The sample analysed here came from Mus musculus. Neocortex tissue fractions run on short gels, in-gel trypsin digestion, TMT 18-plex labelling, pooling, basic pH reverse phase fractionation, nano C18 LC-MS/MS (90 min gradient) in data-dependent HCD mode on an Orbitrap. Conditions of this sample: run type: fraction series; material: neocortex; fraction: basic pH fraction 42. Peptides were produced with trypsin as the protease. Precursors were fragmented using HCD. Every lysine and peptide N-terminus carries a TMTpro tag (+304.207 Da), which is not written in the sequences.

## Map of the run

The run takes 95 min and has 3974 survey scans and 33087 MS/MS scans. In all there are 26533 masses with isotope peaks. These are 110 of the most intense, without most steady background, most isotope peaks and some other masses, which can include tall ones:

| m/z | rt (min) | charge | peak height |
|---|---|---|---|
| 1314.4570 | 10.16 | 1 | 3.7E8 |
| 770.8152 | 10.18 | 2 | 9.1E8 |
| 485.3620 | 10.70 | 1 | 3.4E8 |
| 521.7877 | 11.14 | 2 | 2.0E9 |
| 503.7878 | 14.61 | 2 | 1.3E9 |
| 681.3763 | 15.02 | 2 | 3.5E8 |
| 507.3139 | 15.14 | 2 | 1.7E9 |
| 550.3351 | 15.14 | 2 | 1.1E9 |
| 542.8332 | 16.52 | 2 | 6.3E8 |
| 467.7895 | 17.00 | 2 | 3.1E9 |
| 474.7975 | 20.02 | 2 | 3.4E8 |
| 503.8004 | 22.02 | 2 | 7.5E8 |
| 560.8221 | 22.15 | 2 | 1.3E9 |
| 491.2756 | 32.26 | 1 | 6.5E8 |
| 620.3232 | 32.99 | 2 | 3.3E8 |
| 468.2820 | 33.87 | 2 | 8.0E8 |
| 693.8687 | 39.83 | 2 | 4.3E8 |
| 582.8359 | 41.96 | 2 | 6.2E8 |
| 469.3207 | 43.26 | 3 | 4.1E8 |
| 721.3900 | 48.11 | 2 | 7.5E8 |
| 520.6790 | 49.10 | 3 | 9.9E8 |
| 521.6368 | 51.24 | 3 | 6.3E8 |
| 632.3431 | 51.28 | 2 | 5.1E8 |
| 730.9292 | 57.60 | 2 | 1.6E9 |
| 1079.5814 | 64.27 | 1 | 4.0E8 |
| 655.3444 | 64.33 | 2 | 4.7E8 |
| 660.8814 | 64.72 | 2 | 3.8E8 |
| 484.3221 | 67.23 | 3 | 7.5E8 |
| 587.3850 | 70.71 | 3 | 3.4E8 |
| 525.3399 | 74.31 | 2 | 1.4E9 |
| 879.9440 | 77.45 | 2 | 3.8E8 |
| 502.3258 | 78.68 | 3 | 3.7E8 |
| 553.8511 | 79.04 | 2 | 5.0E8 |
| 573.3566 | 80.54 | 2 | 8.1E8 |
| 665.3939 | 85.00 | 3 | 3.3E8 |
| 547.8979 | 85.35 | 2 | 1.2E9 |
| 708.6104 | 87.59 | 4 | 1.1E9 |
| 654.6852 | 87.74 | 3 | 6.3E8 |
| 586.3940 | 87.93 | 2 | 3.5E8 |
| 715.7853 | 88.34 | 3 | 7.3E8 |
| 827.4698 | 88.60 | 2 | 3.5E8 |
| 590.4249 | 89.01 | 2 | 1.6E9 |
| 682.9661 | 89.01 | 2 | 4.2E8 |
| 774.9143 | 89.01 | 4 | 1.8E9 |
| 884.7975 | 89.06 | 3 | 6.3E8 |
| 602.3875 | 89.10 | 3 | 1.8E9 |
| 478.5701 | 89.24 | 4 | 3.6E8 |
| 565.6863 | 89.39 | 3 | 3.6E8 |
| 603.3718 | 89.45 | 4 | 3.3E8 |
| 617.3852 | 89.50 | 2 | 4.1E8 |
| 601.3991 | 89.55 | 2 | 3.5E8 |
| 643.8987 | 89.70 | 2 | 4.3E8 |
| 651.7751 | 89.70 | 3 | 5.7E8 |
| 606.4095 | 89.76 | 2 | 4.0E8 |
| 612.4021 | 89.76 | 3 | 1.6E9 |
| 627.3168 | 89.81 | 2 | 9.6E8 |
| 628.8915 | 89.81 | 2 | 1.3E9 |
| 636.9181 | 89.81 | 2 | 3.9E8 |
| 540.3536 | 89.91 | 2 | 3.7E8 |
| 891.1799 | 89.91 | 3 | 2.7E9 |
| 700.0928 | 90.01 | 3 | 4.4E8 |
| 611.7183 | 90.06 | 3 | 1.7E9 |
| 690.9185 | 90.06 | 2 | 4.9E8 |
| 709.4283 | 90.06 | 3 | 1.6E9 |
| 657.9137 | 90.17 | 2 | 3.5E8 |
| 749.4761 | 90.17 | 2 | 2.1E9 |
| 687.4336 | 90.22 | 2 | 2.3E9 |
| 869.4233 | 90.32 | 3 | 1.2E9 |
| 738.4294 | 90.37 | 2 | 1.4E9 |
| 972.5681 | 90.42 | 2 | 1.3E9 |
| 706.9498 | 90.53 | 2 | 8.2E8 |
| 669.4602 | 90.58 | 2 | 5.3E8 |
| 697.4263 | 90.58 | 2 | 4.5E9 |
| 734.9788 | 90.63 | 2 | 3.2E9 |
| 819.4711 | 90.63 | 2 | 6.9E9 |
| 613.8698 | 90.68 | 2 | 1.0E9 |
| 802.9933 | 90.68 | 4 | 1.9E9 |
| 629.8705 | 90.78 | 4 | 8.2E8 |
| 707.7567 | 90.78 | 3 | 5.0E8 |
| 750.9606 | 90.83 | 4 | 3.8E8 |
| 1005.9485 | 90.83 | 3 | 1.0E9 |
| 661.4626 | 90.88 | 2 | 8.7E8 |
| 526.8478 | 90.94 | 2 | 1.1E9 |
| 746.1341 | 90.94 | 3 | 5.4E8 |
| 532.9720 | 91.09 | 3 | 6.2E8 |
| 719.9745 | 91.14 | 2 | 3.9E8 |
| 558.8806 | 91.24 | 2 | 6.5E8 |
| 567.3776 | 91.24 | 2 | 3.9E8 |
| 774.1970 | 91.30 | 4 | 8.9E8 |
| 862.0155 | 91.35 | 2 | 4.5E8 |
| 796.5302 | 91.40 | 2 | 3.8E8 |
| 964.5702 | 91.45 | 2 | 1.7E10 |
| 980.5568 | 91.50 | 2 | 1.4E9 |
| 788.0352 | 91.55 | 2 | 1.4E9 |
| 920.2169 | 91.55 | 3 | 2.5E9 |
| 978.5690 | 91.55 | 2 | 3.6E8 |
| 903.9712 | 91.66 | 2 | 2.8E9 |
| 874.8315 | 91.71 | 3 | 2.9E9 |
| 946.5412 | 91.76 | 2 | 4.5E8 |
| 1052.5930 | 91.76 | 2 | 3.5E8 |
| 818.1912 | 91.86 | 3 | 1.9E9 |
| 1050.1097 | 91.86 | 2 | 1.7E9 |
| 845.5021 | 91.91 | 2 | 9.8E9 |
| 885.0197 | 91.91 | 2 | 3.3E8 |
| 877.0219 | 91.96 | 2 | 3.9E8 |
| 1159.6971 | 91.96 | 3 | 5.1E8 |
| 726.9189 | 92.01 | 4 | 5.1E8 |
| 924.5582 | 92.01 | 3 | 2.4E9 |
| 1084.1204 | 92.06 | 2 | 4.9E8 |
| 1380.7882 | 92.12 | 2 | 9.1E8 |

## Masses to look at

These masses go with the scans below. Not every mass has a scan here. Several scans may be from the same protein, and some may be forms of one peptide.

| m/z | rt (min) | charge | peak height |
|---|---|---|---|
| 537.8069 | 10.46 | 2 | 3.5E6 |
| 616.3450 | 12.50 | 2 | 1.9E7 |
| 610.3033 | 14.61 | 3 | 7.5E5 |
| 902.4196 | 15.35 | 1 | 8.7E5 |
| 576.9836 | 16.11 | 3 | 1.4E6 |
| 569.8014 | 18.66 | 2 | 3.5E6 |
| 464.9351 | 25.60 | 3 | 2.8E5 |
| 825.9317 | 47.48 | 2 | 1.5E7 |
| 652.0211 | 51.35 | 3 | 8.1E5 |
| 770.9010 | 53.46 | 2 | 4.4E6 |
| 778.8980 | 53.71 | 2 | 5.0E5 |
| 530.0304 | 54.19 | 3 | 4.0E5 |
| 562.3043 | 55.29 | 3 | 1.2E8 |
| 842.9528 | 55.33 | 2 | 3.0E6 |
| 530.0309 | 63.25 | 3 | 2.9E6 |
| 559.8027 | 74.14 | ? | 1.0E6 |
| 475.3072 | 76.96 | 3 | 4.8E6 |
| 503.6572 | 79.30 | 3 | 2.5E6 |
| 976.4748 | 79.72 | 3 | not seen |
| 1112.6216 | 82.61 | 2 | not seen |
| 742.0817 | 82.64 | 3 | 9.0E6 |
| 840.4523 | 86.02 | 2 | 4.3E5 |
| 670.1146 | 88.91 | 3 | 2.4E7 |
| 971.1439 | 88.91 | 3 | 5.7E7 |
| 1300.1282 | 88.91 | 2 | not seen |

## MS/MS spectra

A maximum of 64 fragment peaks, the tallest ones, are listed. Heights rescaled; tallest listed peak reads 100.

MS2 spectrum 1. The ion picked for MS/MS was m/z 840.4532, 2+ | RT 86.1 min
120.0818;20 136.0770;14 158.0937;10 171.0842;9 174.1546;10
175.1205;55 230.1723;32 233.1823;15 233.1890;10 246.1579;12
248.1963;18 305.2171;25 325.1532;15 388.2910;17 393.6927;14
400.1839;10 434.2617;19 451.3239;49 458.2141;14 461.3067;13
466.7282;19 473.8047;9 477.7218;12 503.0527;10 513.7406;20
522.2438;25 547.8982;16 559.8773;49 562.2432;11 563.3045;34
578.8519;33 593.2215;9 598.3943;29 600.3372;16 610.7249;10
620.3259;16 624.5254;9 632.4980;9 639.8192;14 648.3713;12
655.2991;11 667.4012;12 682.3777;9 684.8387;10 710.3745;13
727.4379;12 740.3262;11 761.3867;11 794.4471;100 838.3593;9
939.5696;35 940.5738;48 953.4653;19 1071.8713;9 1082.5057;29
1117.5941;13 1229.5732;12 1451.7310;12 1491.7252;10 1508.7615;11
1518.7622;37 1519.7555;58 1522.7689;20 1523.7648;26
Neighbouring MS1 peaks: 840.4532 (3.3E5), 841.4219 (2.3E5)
Leading candidate: EEFENEFK
Confidence in the match: 99%
Peak assignments: {"120.08": "Imm-F", "305.22": "whole tag", "434.26": "b1", "451.32": "y1", "563.30": "b2", "598.39": "y2", "682.38": "a3", "710.37": "b3", "727.44": "y3", "953.47": "b5", "1082.51": "b6", "1117.59": "y6", "1229.57": "b7"}

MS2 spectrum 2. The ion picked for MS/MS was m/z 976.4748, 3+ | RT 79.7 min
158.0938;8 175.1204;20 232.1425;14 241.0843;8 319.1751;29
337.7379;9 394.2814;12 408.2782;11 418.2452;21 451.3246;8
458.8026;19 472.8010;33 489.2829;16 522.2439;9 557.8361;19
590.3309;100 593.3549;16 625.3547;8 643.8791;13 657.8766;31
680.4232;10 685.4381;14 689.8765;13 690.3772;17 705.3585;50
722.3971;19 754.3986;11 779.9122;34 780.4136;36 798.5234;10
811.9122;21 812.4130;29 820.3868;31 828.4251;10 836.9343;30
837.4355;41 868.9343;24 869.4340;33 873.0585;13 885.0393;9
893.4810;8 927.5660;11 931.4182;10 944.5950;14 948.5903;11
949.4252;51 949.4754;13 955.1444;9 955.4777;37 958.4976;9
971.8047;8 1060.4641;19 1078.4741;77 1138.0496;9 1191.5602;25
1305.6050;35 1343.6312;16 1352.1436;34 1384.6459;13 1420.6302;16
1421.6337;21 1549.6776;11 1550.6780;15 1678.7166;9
Leading candidate: RQILEM[Oxidation]SAEEDNLEEDDTAVSGR
Confidence in the match: 99%
Peak assignments: {"158.09": "y1-NH3", "175.12": "y1", "232.14": "y2", "319.18": "y3", "408.28": "b4^2+", "418.25": "y4", "472.80": "b5^2+", "489.28": "y5", "590.33": "y6", "625.35": "b8^2+", "685.44": "b3-NH3", "689.88": "b9^2+", "690.38": "b9^2+ M+1", "705.36": "y7", "754.40": "b10^2+", "798.52": "b4-NH3", "811.91": "b11^2+", "812.41": "b11^2+ M+1", "820.39": "y8", "868.93": "b12^2+", "869.43": "b12^2+ M+1", "927.57": "b5-NH3", "931.42": "y9-H2O", "944.60": "b5", "949.43": "y9", "955.14": "precursor-CH4SO^3+", "1060.46": "y10-H2O", "1078.47": "y10", "1191.56": "y11", "1305.61": "y12", "1420.63": "y13", "1421.63": "y13 M+1", "1549.68": "y14", "1550.68": "y14 M+1", "1678.72": "y15"}

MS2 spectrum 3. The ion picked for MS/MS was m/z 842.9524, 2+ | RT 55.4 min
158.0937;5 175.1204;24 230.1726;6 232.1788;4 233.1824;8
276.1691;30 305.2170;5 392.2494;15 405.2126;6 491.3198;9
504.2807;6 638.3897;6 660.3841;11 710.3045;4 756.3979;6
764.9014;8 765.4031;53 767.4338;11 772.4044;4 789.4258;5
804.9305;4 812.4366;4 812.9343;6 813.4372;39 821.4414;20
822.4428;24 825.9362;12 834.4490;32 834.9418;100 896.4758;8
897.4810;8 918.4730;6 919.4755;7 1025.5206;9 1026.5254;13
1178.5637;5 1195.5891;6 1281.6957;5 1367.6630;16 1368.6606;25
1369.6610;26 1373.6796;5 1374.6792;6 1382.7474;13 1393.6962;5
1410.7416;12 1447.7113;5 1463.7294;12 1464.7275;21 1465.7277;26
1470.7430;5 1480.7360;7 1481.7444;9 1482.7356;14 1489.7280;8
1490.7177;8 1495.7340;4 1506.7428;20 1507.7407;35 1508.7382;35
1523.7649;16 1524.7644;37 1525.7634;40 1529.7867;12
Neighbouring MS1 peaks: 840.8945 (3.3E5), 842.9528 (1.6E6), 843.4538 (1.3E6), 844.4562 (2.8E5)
Leading candidate: SVFEEEVRETR
Confidence in the match: 99%
Peak assignments: {"158.09": "y1-NH3", "175.12": "y1", "276.17": "y2", "305.22": "whole tag", "392.25": "b1", "405.21": "y3", "491.32": "b2", "638.39": "b3", "660.38": "y5", "767.43": "b4", "772.40": "y6-NH3", "789.43": "y6", "896.48": "b5", "897.48": "b5 M+1", "918.47": "y7", "1025.52": "b6"}

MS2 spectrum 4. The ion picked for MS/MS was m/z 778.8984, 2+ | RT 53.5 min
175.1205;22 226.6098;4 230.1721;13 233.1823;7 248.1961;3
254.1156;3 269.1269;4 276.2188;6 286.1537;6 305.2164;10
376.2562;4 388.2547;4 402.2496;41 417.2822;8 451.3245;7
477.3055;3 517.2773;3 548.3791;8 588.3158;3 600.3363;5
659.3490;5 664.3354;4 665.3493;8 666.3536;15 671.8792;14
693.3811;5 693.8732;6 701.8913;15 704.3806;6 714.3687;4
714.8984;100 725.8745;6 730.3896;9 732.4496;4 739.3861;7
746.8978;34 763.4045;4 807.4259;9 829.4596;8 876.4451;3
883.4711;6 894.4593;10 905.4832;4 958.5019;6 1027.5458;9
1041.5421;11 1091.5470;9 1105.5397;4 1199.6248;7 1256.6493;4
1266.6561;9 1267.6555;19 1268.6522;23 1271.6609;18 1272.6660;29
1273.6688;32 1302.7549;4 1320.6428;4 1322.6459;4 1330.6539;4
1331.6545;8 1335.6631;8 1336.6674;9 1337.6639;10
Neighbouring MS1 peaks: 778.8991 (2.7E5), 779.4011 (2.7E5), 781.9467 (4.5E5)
Leading candidate: M[Oxidation]M[Oxidation]EVAAADVQR
Confidence in the match: 99%
Peak assignments: {"175.12": "y1", "286.15": "y2-NH3", "305.22": "whole tag", "402.25": "y3", "517.28": "y4", "588.32": "y5", "659.35": "y6", "664.34": "b3-CH4SO", "730.39": "y7", "746.90": "precursor-CH4SO^2+", "763.40": "b4-CH4SO", "829.46": "y8", "905.48": "b6-CH4SO", "958.50": "y9", "1041.54": "y10-CH4SO", "1091.55": "b8-CH4SO", "1105.54": "y10"}

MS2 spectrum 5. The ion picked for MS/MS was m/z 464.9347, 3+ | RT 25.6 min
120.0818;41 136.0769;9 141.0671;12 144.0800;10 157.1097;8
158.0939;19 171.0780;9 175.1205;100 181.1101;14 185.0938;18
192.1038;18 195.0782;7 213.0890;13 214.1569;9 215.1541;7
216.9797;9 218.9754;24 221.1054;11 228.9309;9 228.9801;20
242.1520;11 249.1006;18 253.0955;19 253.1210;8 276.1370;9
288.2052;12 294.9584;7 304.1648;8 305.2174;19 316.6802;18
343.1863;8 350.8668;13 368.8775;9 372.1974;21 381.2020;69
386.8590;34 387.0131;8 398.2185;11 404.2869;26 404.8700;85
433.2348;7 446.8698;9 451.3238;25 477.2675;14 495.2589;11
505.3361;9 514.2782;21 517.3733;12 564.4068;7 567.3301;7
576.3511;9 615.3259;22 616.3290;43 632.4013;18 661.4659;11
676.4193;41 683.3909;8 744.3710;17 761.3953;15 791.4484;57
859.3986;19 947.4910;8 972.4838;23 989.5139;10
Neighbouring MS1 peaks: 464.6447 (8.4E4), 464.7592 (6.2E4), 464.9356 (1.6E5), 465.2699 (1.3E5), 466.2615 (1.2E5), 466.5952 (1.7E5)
Leading candidate: VLDETARER
Confidence in the match: 99%
Peak assignments: {"157.11": "y1-H2O", "158.09": "y1-NH3", "175.12": "y1", "304.16": "y2", "305.22": "whole tag", "316.68": "y5^2+", "372.20": "y6-H2O^2+", "381.20": "y6^2+", "404.29": "b1", "495.26": "y8^2+", "514.28": "y4-NH3", "517.37": "b2", "615.33": "y5-NH3", "632.40": "b3", "744.37": "y6-NH3", "761.40": "y6", "859.40": "y7-NH3", "972.48": "y8-NH3", "989.51": "y8"}

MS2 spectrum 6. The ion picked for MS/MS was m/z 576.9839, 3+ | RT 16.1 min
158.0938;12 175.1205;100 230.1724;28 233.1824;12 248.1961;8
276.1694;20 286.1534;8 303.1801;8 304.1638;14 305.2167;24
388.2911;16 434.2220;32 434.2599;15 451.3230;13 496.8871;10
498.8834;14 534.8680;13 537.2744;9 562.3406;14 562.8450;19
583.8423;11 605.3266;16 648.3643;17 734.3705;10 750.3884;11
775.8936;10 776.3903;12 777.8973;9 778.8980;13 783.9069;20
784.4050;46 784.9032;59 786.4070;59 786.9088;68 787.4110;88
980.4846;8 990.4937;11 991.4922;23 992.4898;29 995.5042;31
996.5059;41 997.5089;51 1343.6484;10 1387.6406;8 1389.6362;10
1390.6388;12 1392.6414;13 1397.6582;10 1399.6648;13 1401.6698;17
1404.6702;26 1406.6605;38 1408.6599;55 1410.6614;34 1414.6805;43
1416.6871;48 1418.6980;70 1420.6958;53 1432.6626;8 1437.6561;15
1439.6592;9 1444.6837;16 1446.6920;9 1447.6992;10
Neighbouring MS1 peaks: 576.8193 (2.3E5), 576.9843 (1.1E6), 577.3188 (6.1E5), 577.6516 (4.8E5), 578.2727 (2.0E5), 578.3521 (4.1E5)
Leading candidate: EGNEKEMQR
Confidence in the match: 99%
Peak assignments: {"158.09": "y1-NH3", "175.12": "y1", "286.15": "y2-NH3", "303.18": "y2", "305.22": "whole tag", "434.22": "y3", "434.26": "b1", "583.84": "b5^2+", "605.33": "b3", "648.36": "b6^2+", "734.37": "b4"}

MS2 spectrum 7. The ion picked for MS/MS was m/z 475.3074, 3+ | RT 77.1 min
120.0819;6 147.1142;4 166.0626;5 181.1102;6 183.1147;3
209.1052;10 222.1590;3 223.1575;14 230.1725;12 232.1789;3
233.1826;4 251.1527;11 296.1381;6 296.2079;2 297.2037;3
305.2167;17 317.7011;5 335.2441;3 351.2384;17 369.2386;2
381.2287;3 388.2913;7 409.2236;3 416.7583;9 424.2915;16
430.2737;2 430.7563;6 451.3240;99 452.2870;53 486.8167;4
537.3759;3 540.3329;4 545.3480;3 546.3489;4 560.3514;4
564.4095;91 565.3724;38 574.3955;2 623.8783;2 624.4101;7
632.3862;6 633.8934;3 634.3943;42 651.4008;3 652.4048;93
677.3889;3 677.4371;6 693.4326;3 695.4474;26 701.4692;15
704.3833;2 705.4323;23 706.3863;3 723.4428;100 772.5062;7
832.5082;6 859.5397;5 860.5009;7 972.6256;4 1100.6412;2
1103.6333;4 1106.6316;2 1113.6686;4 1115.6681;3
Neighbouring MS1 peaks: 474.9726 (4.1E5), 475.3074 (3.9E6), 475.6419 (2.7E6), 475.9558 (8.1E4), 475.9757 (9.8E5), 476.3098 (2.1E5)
Leading candidate: FLSAHLK
Confidence in the match: 99%
Peak assignments: {"120.08": "Imm-F", "181.11": "int. AH-CO", "209.11": "int. AH", "223.16": "int. HL-CO", "251.15": "int. HL", "296.14": "int. SAH", "305.22": "whole tag", "351.24": "y3^2+", "409.22": "int. LSAH", "424.29": "a1", "430.27": "y5^2+", "430.76": "b5^2+", "451.32": "y1", "452.29": "b1", "486.82": "y6^2+", "537.38": "a2", "564.41": "y2", "565.37": "b2", "624.41": "a3", "634.39": "b3-H2O", "652.40": "b3", "695.45": "a4", "701.47": "y3", "705.43": "b4-H2O", "723.44": "b4", "772.51": "y4", "832.51": "a5", "859.54": "y5", "860.50": "b5", "972.63": "y6"}

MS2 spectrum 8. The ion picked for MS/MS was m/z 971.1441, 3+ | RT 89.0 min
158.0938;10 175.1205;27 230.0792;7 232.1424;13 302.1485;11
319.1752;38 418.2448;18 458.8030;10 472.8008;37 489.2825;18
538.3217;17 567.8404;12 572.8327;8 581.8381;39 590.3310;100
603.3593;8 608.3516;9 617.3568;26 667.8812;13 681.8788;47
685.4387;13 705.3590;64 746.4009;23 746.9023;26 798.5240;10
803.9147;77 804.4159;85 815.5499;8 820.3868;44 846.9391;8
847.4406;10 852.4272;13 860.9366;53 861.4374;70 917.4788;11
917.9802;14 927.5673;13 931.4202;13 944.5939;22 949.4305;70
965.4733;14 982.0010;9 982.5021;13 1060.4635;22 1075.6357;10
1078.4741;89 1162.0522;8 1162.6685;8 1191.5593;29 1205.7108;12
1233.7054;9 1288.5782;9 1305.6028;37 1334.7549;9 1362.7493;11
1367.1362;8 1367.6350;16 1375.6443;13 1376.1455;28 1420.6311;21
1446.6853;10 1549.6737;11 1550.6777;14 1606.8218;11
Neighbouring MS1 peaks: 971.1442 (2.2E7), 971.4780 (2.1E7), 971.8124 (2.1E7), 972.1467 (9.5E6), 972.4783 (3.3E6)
Against scan 2, this peptide measures about 15.99 Da lighter. Shared peaks include that scan's y7, y8, y9, y10, y11, y12, y13 and y14. Shifted by that mass, divided by the ion's charge: that scan's b8^2+ to 617.36, b9^2+ to 681.88, b10^2+ to 746.40, b11^2+ to 803.91, b12^2+ to 860.94.
Leading candidate: RQILEMSAEEDNLEEDDTAVSGR
Confidence in the match: 99%
Peak assignments: {"158.09": "y1-NH3", "175.12": "y1", "230.08": "int. DN", "232.14": "y2", "302.15": "y3-NH3", "319.18": "y3", "418.24": "y4", "472.80": "b5^2+", "489.28": "y5", "538.32": "b6^2+", "572.83": "b7-H2O^2+", "581.84": "b7^2+", "590.33": "y6", "608.35": "b8-H2O^2+", "617.36": "b8^2+", "681.88": "b9^2+", "685.44": "b3-NH3", "705.36": "y7", "746.40": "b10^2+", "746.90": "b10^2+ M+1", "798.52": "b4-NH3", "803.91": "b11^2+", "804.42": "b11^2+ M+1", "815.55": "b4", "820.39": "y8", "852.43": "b12-NH3^2+", "860.94": "b12^2+", "861.44": "b12^2+ M+1", "917.48": "b13^2+", "917.98": "b13^2+ M+1", "927.57": "b5-NH3", "931.42": "y9-H2O", "944.59": "b5", "949.43": "y9", "965.47": "precursor-NH3^3+", "982.00": "b14^2+", "982.50": "b14^2+ M+1", "1060.46": "y10-H2O", "1075.64": "b6", "1078.47": "y10", "1162.67": "b7", "1191.56": "y11", "1205.71": "a8", "1233.71": "b8", "1288.58": "y12-NH3", "1305.60": "y12", "1334.75": "a9", "1362.75": "b9", "1420.63": "y13", "1549.67": "y14", "1550.68": "y14 M+1", "1606.82": "b11"}

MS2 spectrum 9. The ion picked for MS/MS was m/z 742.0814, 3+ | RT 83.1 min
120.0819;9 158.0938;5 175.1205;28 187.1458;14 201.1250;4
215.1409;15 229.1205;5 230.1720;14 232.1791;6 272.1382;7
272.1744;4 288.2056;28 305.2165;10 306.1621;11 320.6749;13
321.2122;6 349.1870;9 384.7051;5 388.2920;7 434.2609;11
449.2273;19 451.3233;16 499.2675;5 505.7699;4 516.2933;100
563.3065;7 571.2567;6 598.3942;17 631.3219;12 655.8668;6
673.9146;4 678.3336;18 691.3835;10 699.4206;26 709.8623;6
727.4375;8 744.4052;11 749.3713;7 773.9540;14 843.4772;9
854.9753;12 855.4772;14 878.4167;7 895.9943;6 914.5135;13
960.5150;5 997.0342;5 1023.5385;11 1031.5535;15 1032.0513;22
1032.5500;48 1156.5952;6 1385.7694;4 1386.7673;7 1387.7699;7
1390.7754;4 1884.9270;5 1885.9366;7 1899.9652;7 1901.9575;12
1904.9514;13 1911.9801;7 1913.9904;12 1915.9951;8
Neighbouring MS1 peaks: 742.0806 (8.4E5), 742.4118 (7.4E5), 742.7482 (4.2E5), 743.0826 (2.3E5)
Leading candidate: EEDAEKAVIDLNNR
Confidence in the match: 99%
Peak assignments: {"158.09": "y1-NH3", "175.12": "y1", "272.14": "y2-NH3", "305.22": "whole tag", "434.26": "b1", "499.27": "y4-NH3", "516.29": "y4", "563.31": "b2", "631.32": "y5", "655.87": "b6^2+", "673.91": "y9^2+", "678.33": "b3", "691.38": "b7^2+", "744.41": "y6", "749.37": "b4", "773.95": "y11^2+", "843.48": "y7", "854.98": "b10^2+", "855.48": "b10^2+ M+1", "878.42": "b5", "895.99": "y13^2+", "914.51": "y8"}

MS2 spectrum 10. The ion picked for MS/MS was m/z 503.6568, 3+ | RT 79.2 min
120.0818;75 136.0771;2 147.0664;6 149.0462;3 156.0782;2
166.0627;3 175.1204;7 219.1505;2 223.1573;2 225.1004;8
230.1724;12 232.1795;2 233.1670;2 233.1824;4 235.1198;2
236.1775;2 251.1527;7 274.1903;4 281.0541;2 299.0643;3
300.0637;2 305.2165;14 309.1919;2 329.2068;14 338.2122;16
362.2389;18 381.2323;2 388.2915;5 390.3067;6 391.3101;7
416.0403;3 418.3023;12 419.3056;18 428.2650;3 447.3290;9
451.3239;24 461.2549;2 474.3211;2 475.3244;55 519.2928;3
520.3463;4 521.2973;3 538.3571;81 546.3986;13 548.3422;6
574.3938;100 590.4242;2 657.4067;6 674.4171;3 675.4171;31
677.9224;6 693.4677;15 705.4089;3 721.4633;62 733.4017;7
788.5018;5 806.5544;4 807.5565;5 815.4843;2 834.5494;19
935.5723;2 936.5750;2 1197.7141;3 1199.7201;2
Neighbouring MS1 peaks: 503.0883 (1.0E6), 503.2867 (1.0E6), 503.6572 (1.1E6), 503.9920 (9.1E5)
Leading candidate: GLVFLHSK
Confidence in the match: 99%
Peak assignments: {"120.08": "Imm-F", "223.16": "int. LH-CO", "225.10": "int. HS", "251.15": "int. LH", "305.22": "whole tag", "329.21": "y3-H2O^2+", "338.21": "y3^2+", "362.24": "b1", "447.33": "a2", "451.32": "y1", "475.32": "b2", "520.35": "y2-H2O", "538.36": "y2", "546.40": "a3", "574.39": "b3", "657.41": "y3-H2O", "675.42": "y3", "693.47": "a4", "721.46": "b4", "788.50": "y4", "806.55": "a5", "834.55": "b5", "935.57": "y5", "936.58": "y5 M+1"}

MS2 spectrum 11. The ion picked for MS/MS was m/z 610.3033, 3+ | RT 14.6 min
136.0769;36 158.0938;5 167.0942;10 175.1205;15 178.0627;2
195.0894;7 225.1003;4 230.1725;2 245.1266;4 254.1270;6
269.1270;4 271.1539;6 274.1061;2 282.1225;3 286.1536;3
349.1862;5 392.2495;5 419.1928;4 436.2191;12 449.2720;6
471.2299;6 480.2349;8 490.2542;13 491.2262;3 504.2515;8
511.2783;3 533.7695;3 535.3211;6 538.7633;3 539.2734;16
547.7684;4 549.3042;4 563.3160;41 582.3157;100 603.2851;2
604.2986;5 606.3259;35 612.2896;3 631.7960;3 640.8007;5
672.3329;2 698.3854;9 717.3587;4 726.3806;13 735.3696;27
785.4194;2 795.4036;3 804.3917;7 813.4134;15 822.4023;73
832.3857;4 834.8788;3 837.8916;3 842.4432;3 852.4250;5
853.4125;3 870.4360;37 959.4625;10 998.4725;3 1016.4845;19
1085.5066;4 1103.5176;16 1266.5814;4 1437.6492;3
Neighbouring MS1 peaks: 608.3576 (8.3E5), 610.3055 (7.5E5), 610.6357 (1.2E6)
Leading candidate: SGNYSGHSEGISSSR
Confidence in the match: 99%
Peak assignments: {"136.08": "Imm-Y", "158.09": "y1-NH3", "167.09": "int. GH-CO", "175.12": "y1", "195.09": "int. GH", "225.10": "int. HS", "245.13": "y2-NH3", "274.11": "int. SEG", "282.12": "int. SGH", "349.19": "y3", "392.25": "b1", "419.19": "y4-NH3", "436.22": "y4", "449.27": "b2", "471.23": "y9-H2O^2+", "480.23": "y9^2+", "504.25": "b7^2+", "535.32": "a3", "538.76": "b8-H2O^2+", "547.77": "b8^2+", "549.30": "y5", "563.32": "b3", "603.29": "b9-H2O^2+", "604.30": "precursor-H2O^3+", "606.33": "y6", "612.29": "b9^2+", "631.80": "b10-H2O^2+", "640.80": "b10^2+", "698.39": "a4", "717.36": "y7-H2O", "726.38": "b4", "735.37": "y7", "785.42": "a5", "795.40": "b5-H2O", "804.39": "y8-H2O", "813.41": "b5", "822.40": "y8", "842.44": "a6", "852.43": "b6-H2O", "853.41": "b6-NH3", "870.44": "b6", "959.46": "y9", "998.47": "y10-H2O", "1016.48": "y10", "1085.51": "y11-H2O", "1103.52": "y11", "1266.58": "y12", "1437.65": "y14"}

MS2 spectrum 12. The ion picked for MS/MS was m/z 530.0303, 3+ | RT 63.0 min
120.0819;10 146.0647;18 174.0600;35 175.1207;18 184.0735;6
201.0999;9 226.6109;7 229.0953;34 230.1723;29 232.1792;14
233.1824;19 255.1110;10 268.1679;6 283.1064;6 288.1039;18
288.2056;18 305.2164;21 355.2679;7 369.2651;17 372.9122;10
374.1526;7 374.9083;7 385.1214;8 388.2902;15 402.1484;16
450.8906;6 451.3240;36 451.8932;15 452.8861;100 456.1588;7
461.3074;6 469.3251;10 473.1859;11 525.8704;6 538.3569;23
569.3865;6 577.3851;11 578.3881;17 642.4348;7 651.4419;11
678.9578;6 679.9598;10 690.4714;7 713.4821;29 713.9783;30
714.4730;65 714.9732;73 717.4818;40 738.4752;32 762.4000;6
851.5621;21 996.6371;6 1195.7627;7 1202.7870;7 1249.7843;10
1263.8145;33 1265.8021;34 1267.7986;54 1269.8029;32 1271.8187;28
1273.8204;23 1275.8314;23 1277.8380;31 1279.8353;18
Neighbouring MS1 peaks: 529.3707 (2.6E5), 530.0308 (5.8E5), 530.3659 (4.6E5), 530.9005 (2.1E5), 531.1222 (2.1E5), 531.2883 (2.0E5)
Leading candidate: KLLSLHLR
Confidence in the match: 85%
Competing matches: KLSLLHLR (5%)
These differ by one swap of neighbours.
Peak assignments (best match): {"175.12": "y1", "288.21": "y2", "305.22": "whole tag", "369.27": "b1^2+", "525.87": "b4^2+", "538.36": "y4", "642.43": "b6-NH3^2+", "738.48": "y6", "851.56": "y7"}

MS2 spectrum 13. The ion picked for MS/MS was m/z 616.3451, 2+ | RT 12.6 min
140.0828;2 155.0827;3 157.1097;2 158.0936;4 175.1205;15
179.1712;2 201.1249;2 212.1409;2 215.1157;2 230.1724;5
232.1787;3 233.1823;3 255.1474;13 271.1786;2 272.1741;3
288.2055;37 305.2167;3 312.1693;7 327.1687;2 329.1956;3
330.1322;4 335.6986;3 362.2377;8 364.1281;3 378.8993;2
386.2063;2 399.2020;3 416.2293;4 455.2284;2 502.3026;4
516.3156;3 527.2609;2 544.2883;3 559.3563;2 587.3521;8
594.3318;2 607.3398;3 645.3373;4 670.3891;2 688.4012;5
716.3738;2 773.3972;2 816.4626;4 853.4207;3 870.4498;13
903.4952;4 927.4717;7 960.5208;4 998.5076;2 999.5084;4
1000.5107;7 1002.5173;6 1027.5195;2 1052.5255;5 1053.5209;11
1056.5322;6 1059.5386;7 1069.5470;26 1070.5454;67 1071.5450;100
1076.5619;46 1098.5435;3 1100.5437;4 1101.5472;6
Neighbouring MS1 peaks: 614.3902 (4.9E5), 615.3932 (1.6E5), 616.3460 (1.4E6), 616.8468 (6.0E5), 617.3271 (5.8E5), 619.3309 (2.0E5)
Leading candidate: GPGATQSGPR
Confidence in the match: 99%
Peak assignments: {"157.11": "y1-H2O", "158.09": "y1-NH3", "175.12": "y1", "255.15": "y2-NH3", "272.17": "y2", "305.22": "whole tag", "312.17": "y3-NH3", "327.17": "int. PGAT", "329.20": "y3", "362.24": "b1", "399.20": "y4-NH3", "416.23": "y4", "455.23": "int. PGATQ", "516.32": "b3", "527.26": "y5-NH3", "544.29": "y5", "559.36": "a4", "587.35": "b4", "607.34": "precursor-H2O^2+", "645.34": "y6", "670.39": "b5-H2O", "688.40": "b5", "716.37": "y7", "773.40": "y8", "816.46": "b6", "853.42": "y9-NH3", "870.45": "y9", "903.50": "b7", "960.52": "b8"}

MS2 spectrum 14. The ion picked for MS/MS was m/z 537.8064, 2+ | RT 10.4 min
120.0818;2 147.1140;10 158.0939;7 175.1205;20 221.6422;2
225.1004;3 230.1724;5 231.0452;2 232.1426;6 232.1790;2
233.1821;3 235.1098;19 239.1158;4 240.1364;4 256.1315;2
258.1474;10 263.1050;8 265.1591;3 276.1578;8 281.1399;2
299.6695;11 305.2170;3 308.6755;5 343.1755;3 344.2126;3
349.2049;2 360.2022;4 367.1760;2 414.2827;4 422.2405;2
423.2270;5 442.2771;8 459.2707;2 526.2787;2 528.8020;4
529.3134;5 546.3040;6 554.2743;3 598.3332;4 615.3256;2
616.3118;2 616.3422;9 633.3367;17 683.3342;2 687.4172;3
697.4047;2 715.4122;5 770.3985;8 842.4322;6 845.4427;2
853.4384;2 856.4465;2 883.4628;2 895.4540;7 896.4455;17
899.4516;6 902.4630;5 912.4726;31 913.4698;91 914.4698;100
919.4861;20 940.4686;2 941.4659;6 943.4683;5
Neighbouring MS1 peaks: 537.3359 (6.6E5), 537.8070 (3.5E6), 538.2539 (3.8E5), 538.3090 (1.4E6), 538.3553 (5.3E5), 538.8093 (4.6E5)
Leading candidate: HSSVQGR
Confidence in the match: 99%
Peak assignments: {"158.09": "y1-NH3", "175.12": "y1", "232.14": "y2", "305.22": "whole tag", "343.18": "y3-NH3", "349.20": "b4-H2O^2+", "360.20": "y3", "414.28": "a1", "422.24": "b5^2+", "442.28": "b1", "459.27": "y4", "528.80": "precursor-H2O^2+", "529.31": "b2", "546.30": "y5", "598.33": "b3-H2O", "615.33": "y6-H2O", "616.31": "y6-NH3", "616.34": "b3", "633.34": "y6", "687.42": "a4", "697.40": "b4-H2O", "715.41": "b4", "883.46": "b6-NH3"}

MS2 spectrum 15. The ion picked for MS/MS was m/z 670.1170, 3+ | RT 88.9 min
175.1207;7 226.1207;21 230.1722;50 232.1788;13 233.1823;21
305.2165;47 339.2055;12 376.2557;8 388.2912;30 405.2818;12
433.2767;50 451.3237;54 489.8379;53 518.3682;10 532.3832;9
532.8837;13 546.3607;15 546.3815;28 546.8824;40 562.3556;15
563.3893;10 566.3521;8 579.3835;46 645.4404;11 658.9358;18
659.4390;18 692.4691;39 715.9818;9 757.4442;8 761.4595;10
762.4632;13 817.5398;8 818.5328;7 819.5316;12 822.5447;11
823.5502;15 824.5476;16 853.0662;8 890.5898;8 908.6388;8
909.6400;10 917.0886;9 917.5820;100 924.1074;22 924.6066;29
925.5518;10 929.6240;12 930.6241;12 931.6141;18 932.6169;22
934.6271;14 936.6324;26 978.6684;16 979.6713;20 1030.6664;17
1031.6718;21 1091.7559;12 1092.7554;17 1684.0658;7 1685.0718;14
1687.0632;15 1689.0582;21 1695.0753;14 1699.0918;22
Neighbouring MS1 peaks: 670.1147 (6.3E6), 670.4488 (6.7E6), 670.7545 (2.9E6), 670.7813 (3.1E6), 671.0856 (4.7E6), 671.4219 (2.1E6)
Leading candidate: QLKLPQIQK
Confidence in the match: 99%
Peak assignments: {"305.22": "whole tag", "339.21": "int. LPQ", "405.28": "a1", "433.28": "b1", "451.32": "y1", "489.84": "b3^2+", "518.37": "a2", "546.36": "b2", "546.38": "b4^2+", "562.36": "y2-NH3", "579.38": "y2", "658.94": "b6^2+", "659.44": "b6^2+ M+1", "692.47": "y3", "917.58": "y5", "978.67": "b3", "1030.67": "y6", "1031.67": "y6 M+1", "1091.76": "b4"}

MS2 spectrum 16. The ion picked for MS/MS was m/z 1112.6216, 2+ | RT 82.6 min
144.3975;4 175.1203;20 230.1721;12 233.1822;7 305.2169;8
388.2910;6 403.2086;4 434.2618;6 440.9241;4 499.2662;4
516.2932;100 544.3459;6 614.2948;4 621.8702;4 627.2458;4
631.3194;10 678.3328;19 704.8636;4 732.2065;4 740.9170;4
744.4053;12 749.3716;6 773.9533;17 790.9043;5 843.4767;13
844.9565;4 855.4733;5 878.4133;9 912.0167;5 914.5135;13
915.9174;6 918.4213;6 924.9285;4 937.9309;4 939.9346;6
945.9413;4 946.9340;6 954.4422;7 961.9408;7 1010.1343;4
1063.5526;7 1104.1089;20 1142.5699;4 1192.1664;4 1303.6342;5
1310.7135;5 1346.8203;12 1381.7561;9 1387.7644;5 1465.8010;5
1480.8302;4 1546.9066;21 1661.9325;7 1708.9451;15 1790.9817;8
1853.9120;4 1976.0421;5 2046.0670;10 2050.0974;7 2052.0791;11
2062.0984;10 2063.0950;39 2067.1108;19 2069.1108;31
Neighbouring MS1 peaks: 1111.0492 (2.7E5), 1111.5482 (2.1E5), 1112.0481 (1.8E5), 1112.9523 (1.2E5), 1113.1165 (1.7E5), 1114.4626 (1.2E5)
Same neutral mass as scan 9, at another charge and at about the same time. Recurring here: that scan's b5, y1, y4, y5, y6, y7, y8 and y11^2+.
Leading candidate: EEDAEKAVIDLNNR
Confidence in the match: 99%
Peak assignments: {"175.12": "y1", "305.22": "whole tag", "403.21": "y3", "434.26": "b1", "499.27": "y4-NH3", "516.29": "y4", "614.29": "y5-NH3", "631.32": "y5", "678.33": "b3", "740.92": "b8^2+", "744.41": "y6", "749.37": "b4", "773.95": "y11^2+", "843.48": "y7", "878.41": "b5", "914.51": "y8", "1104.11": "precursor-NH3^2+", "1310.71": "b6", "1346.82": "y9", "1381.76": "b7", "1480.83": "b8", "1546.91": "y11", "1661.93": "y12", "1708.95": "b10", "1790.98": "y13", "2050.10": "b13"}

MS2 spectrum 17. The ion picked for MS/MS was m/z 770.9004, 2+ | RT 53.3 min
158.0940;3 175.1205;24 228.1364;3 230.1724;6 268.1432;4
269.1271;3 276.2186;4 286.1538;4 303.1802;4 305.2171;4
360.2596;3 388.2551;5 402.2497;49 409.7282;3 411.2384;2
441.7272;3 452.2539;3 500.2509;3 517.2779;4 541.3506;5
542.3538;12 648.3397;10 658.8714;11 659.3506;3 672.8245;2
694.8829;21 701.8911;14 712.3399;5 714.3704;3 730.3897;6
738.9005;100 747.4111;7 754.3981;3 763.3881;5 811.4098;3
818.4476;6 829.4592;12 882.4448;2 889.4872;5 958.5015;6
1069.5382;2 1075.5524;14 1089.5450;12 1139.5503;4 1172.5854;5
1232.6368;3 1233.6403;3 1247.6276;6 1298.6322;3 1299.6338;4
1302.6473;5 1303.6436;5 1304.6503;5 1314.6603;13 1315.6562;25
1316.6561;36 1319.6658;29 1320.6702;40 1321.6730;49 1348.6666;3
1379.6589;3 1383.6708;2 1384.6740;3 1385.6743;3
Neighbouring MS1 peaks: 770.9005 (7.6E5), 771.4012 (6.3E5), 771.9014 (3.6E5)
Compared with scan 4, this peptide measures about 16.00 Da lighter. Shared peaks include that scan's y1, y3, y4, y6, y7, y8 and y9. Moved by the same mass: that scan's y10 to 1089.55.
Leading candidate: M[Oxidation]MEVAAADVQR
Confidence in the match: 99%
Peak assignments: {"158.09": "y1-NH3", "175.12": "y1", "286.15": "y2-NH3", "303.18": "y2", "305.22": "whole tag", "402.25": "y3", "452.25": "b1", "500.25": "y4-NH3", "517.28": "y4", "648.34": "b3-CH4SO", "659.35": "y6", "712.34": "b3", "730.39": "y7", "738.90": "precursor-CH4SO^2+", "747.41": "b4-CH4SO", "811.41": "b4", "818.45": "b5-CH4SO", "829.46": "y8", "882.44": "b5", "889.49": "b6-CH4SO", "958.50": "y9", "1075.55": "b8-CH4SO", "1089.55": "y10", "1139.55": "b8", "1348.67": "b10-H2O"}

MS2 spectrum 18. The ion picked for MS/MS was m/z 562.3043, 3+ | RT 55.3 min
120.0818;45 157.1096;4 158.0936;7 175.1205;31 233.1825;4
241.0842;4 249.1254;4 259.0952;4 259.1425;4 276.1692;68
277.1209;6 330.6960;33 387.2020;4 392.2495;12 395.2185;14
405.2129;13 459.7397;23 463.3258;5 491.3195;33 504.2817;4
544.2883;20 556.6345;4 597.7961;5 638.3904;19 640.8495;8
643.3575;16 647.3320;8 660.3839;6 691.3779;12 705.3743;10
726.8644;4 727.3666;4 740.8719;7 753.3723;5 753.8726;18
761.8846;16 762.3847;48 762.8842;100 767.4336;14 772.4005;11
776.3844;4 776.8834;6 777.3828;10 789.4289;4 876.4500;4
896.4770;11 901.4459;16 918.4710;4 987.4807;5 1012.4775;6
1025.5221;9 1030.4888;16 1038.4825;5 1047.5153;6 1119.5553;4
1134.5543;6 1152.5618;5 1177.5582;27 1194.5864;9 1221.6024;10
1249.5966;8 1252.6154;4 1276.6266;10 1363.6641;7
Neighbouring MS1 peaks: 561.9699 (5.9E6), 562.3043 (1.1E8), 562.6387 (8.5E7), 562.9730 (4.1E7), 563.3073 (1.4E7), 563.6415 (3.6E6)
The same neutral mass as scan 3, in a different charge state and at about the same time. Recurring here: that scan's b5, b6, y1, y2, y3, y5, y6 and y7.
Leading candidate: SVFEEEVRETR
Confidence in the match: 99%
Peak assignments: {"120.08": "Imm-F", "157.11": "y1-H2O", "158.09": "y1-NH3", "175.12": "y1", "241.08": "int. EE-H2O", "249.13": "int. FE-CO", "259.10": "int. EE", "259.14": "y2-NH3", "276.17": "y2", "277.12": "int. FE", "330.70": "y5^2+", "387.20": "y3-H2O", "392.25": "b1", "395.22": "y6^2+", "405.21": "y3", "459.74": "y7^2+", "463.33": "a2", "491.32": "b2", "544.29": "y4-NH3", "556.63": "precursor-NH3^3+", "597.80": "y9^2+", "638.39": "b3", "640.85": "b8^2+", "643.36": "y5-NH3", "647.33": "y10^2+", "660.38": "y5", "705.37": "b9^2+", "767.43": "b4", "772.40": "y6-NH3", "789.43": "y6", "896.48": "b5", "901.45": "y7-NH3", "918.47": "y7", "1025.52": "b6", "1030.49": "y8-NH3", "1047.52": "y8", "1177.56": "y9-NH3", "1194.59": "y9", "1276.63": "y10-NH3"}

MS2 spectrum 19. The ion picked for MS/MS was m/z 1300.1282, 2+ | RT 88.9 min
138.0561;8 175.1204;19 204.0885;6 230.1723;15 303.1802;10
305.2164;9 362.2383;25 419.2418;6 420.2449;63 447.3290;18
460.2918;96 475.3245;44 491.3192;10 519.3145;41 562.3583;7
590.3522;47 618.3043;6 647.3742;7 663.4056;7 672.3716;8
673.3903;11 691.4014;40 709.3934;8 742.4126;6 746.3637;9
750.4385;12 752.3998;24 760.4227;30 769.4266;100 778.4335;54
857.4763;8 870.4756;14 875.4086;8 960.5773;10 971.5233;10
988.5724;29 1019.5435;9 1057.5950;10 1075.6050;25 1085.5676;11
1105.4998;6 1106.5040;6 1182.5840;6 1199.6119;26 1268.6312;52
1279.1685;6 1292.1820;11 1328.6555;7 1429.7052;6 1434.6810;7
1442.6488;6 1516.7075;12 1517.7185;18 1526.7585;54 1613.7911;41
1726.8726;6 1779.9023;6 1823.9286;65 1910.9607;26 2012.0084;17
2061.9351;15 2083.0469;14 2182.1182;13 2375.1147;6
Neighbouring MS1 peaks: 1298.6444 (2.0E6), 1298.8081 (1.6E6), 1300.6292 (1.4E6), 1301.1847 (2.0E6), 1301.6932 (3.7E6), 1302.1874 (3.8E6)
Leading candidate: GLPSSASDM[Oxidation]SLQTEEQWEAGR
Confidence in the match: 90%
Peak assignments: {"175.12": "y1", "303.18": "y3", "305.22": "whole tag", "362.24": "b1", "447.33": "a2", "475.32": "b2", "618.30": "y5", "746.36": "y6", "875.41": "y7", "1019.54": "b8", "1105.50": "y9", "1106.50": "y9 M+1", "1516.71": "y13-CH4SO", "1517.72": "y13-CH4SO M+1"}

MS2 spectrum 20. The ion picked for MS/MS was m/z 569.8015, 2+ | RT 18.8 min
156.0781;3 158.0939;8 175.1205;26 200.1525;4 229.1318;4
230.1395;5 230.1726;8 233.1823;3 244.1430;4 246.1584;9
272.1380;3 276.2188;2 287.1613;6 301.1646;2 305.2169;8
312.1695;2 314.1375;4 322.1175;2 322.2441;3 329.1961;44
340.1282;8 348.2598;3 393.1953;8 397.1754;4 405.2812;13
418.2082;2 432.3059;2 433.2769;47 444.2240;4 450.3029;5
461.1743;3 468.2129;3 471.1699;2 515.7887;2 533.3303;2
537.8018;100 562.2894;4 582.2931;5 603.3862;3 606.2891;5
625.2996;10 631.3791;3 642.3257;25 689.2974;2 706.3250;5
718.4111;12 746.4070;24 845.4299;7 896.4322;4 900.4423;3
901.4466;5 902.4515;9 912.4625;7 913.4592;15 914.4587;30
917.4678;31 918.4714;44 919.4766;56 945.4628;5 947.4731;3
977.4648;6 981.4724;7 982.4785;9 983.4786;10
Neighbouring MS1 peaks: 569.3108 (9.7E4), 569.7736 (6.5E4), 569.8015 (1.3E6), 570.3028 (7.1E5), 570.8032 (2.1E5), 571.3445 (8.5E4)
Leading candidate: QPTDM[Oxidation]AR
Confidence in the match: 99%
Peak assignments: {"158.09": "y1-NH3", "175.12": "y1", "229.13": "y2-NH3", "246.16": "y2", "305.22": "whole tag", "314.14": "int. PTD", "329.20": "y3-CH4SO", "393.20": "y3", "405.28": "a1", "433.28": "b1", "444.22": "y4-CH4SO", "461.17": "int. PTDM[Oxidation]", "537.80": "precursor-CH4SO^2+", "603.39": "a3", "631.38": "b3", "642.33": "y6-CH4SO", "689.30": "y6-NH3", "706.33": "y6", "718.41": "a4", "746.41": "b4"}

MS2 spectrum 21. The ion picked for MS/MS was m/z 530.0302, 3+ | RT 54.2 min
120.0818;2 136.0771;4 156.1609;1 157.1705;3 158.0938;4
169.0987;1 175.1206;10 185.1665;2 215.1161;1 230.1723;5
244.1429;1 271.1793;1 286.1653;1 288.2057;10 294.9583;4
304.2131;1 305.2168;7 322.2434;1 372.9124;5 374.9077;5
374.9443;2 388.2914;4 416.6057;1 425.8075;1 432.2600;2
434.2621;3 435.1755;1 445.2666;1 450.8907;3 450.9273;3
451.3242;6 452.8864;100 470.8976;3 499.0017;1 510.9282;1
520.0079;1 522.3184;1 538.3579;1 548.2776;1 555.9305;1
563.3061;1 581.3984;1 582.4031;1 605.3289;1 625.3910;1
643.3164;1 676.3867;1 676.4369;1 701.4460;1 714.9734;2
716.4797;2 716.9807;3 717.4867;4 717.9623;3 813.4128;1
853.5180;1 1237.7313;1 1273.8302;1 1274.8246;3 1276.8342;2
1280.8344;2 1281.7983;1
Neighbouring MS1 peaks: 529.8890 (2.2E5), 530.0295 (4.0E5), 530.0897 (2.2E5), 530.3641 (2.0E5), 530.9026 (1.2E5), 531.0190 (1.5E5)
Leading candidate: KLLSLHLR
Confidence in the match: 90%
Peak assignments: {"158.09": "y1-NH3", "175.12": "y1", "271.18": "y2-NH3", "288.21": "y2", "305.22": "whole tag", "425.81": "b2^2+", "582.40": "b5^2+"}

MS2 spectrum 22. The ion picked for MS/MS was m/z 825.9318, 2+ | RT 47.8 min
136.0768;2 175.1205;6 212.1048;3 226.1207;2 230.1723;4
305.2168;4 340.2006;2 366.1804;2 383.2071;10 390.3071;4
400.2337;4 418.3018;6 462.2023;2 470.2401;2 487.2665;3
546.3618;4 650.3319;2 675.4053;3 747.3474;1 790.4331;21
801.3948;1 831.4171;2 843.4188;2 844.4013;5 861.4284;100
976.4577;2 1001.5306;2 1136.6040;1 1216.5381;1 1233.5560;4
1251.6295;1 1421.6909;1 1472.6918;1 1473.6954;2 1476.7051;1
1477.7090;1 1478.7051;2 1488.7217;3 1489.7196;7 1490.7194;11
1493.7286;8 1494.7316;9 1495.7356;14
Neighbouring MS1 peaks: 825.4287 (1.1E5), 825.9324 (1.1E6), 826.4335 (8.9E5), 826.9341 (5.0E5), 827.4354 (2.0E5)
Leading candidate: LQEDPNYSPQR
Confidence in the match: 99%
Peak assignments: {"136.08": "Imm-Y", "175.12": "y1", "212.10": "int. PN", "226.12": "int. PQ", "305.22": "whole tag", "383.21": "y3-NH3", "390.31": "a1", "400.23": "y3", "418.30": "b1", "462.20": "int. PNYS", "470.24": "y4-NH3", "487.27": "y4", "546.36": "b2", "650.33": "y5", "675.41": "b3", "747.35": "y6-NH3", "790.43": "b4", "843.42": "y7-H2O", "844.40": "y7-NH3", "861.43": "y7", "976.46": "y8", "1001.53": "b6", "1216.54": "y10-NH3", "1233.56": "y10", "1251.63": "b8"}

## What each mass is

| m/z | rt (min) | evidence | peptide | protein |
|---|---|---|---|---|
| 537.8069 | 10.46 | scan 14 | HSSVQGR | Lmnb2 |
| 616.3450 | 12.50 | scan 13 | GPGATQSGPR | Bsn |
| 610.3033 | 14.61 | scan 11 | SGNYSGHSEGISSSR | Arhgap21 |
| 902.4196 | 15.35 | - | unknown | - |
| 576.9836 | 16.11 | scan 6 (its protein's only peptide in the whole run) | EGNEKEMQR | Pik3r2 (rests on one peptide) |
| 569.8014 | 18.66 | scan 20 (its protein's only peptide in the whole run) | QPTDM[Oxidation]AR | Cadps (or a close relative) (rests on one peptide) |
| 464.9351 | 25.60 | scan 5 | VLDETARER | Lmnb2 |
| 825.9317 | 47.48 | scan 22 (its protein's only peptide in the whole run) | LQEDPNYSPQR | Bag6 (rests on one peptide) |
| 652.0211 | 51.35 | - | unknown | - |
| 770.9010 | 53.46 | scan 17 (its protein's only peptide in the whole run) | M[Oxidation]MEVAAADVQR | Cndp2 (rests on one peptide) |
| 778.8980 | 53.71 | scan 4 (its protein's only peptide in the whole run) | M[Oxidation]M[Oxidation]EVAAADVQR | Cndp2 (rests on one peptide) |
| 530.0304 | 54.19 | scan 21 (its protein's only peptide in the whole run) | KLLSLHLR | Lrrtm3 (rests on one peptide) |
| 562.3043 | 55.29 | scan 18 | SVFEEEVRETR | Lmnb2 |
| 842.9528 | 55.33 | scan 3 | SVFEEEVRETR | Lmnb2 |
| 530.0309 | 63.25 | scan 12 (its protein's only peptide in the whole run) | KLLSLHLR | Lrrtm3 (rests on one peptide) |
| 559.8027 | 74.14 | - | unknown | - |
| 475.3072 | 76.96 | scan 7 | FLSAHLK | Arhgap21 |
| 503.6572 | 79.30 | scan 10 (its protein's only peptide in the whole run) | GLVFLHSK | Predicted gene, 55359 (A0A2I3BQS8) (rests on one peptide) |
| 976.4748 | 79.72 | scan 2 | RQILEM[Oxidation]SAEEDNLEEDDTAVSGR | Bsn |
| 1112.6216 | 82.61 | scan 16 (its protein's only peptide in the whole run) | EEDAEKAVIDLNNR | U2af1 (rests on one peptide) |
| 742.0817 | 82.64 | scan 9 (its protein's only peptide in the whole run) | EEDAEKAVIDLNNR | U2af1 (rests on one peptide) |
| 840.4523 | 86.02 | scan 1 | EEFENEFK | Cdc42bpa |
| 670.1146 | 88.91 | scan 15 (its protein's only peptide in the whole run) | QLKLPQIQK | Chmp2a (rests on one peptide) |
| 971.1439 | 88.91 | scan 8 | RQILEMSAEEDNLEEDDTAVSGR | Bsn |
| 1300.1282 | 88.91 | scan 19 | GLPSSASDM[Oxidation]SLQTEEQWEAGR | Bsn |

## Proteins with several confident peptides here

- Scans 2, 8, 13 and 19: 3 peptides of Protein bassoon (Bsn, O88737). These scans cover residues 266-275, 859-881 and 2538-2558 of its 3942 residues.
- Scans 3, 5, 14 and 18: 3 peptides of Lamin-B2 (Lmnb2, P21619). These scans cover residues 84-92, 202-212 and 555-561 of its 596 residues.
- Scans 7 and 11: 2 peptides of Rho GTPase-activating protein 21 (Arhgap21, Q6DFV3). These scans cover residues 343-357 and 1270-1276 of its 1945 residues.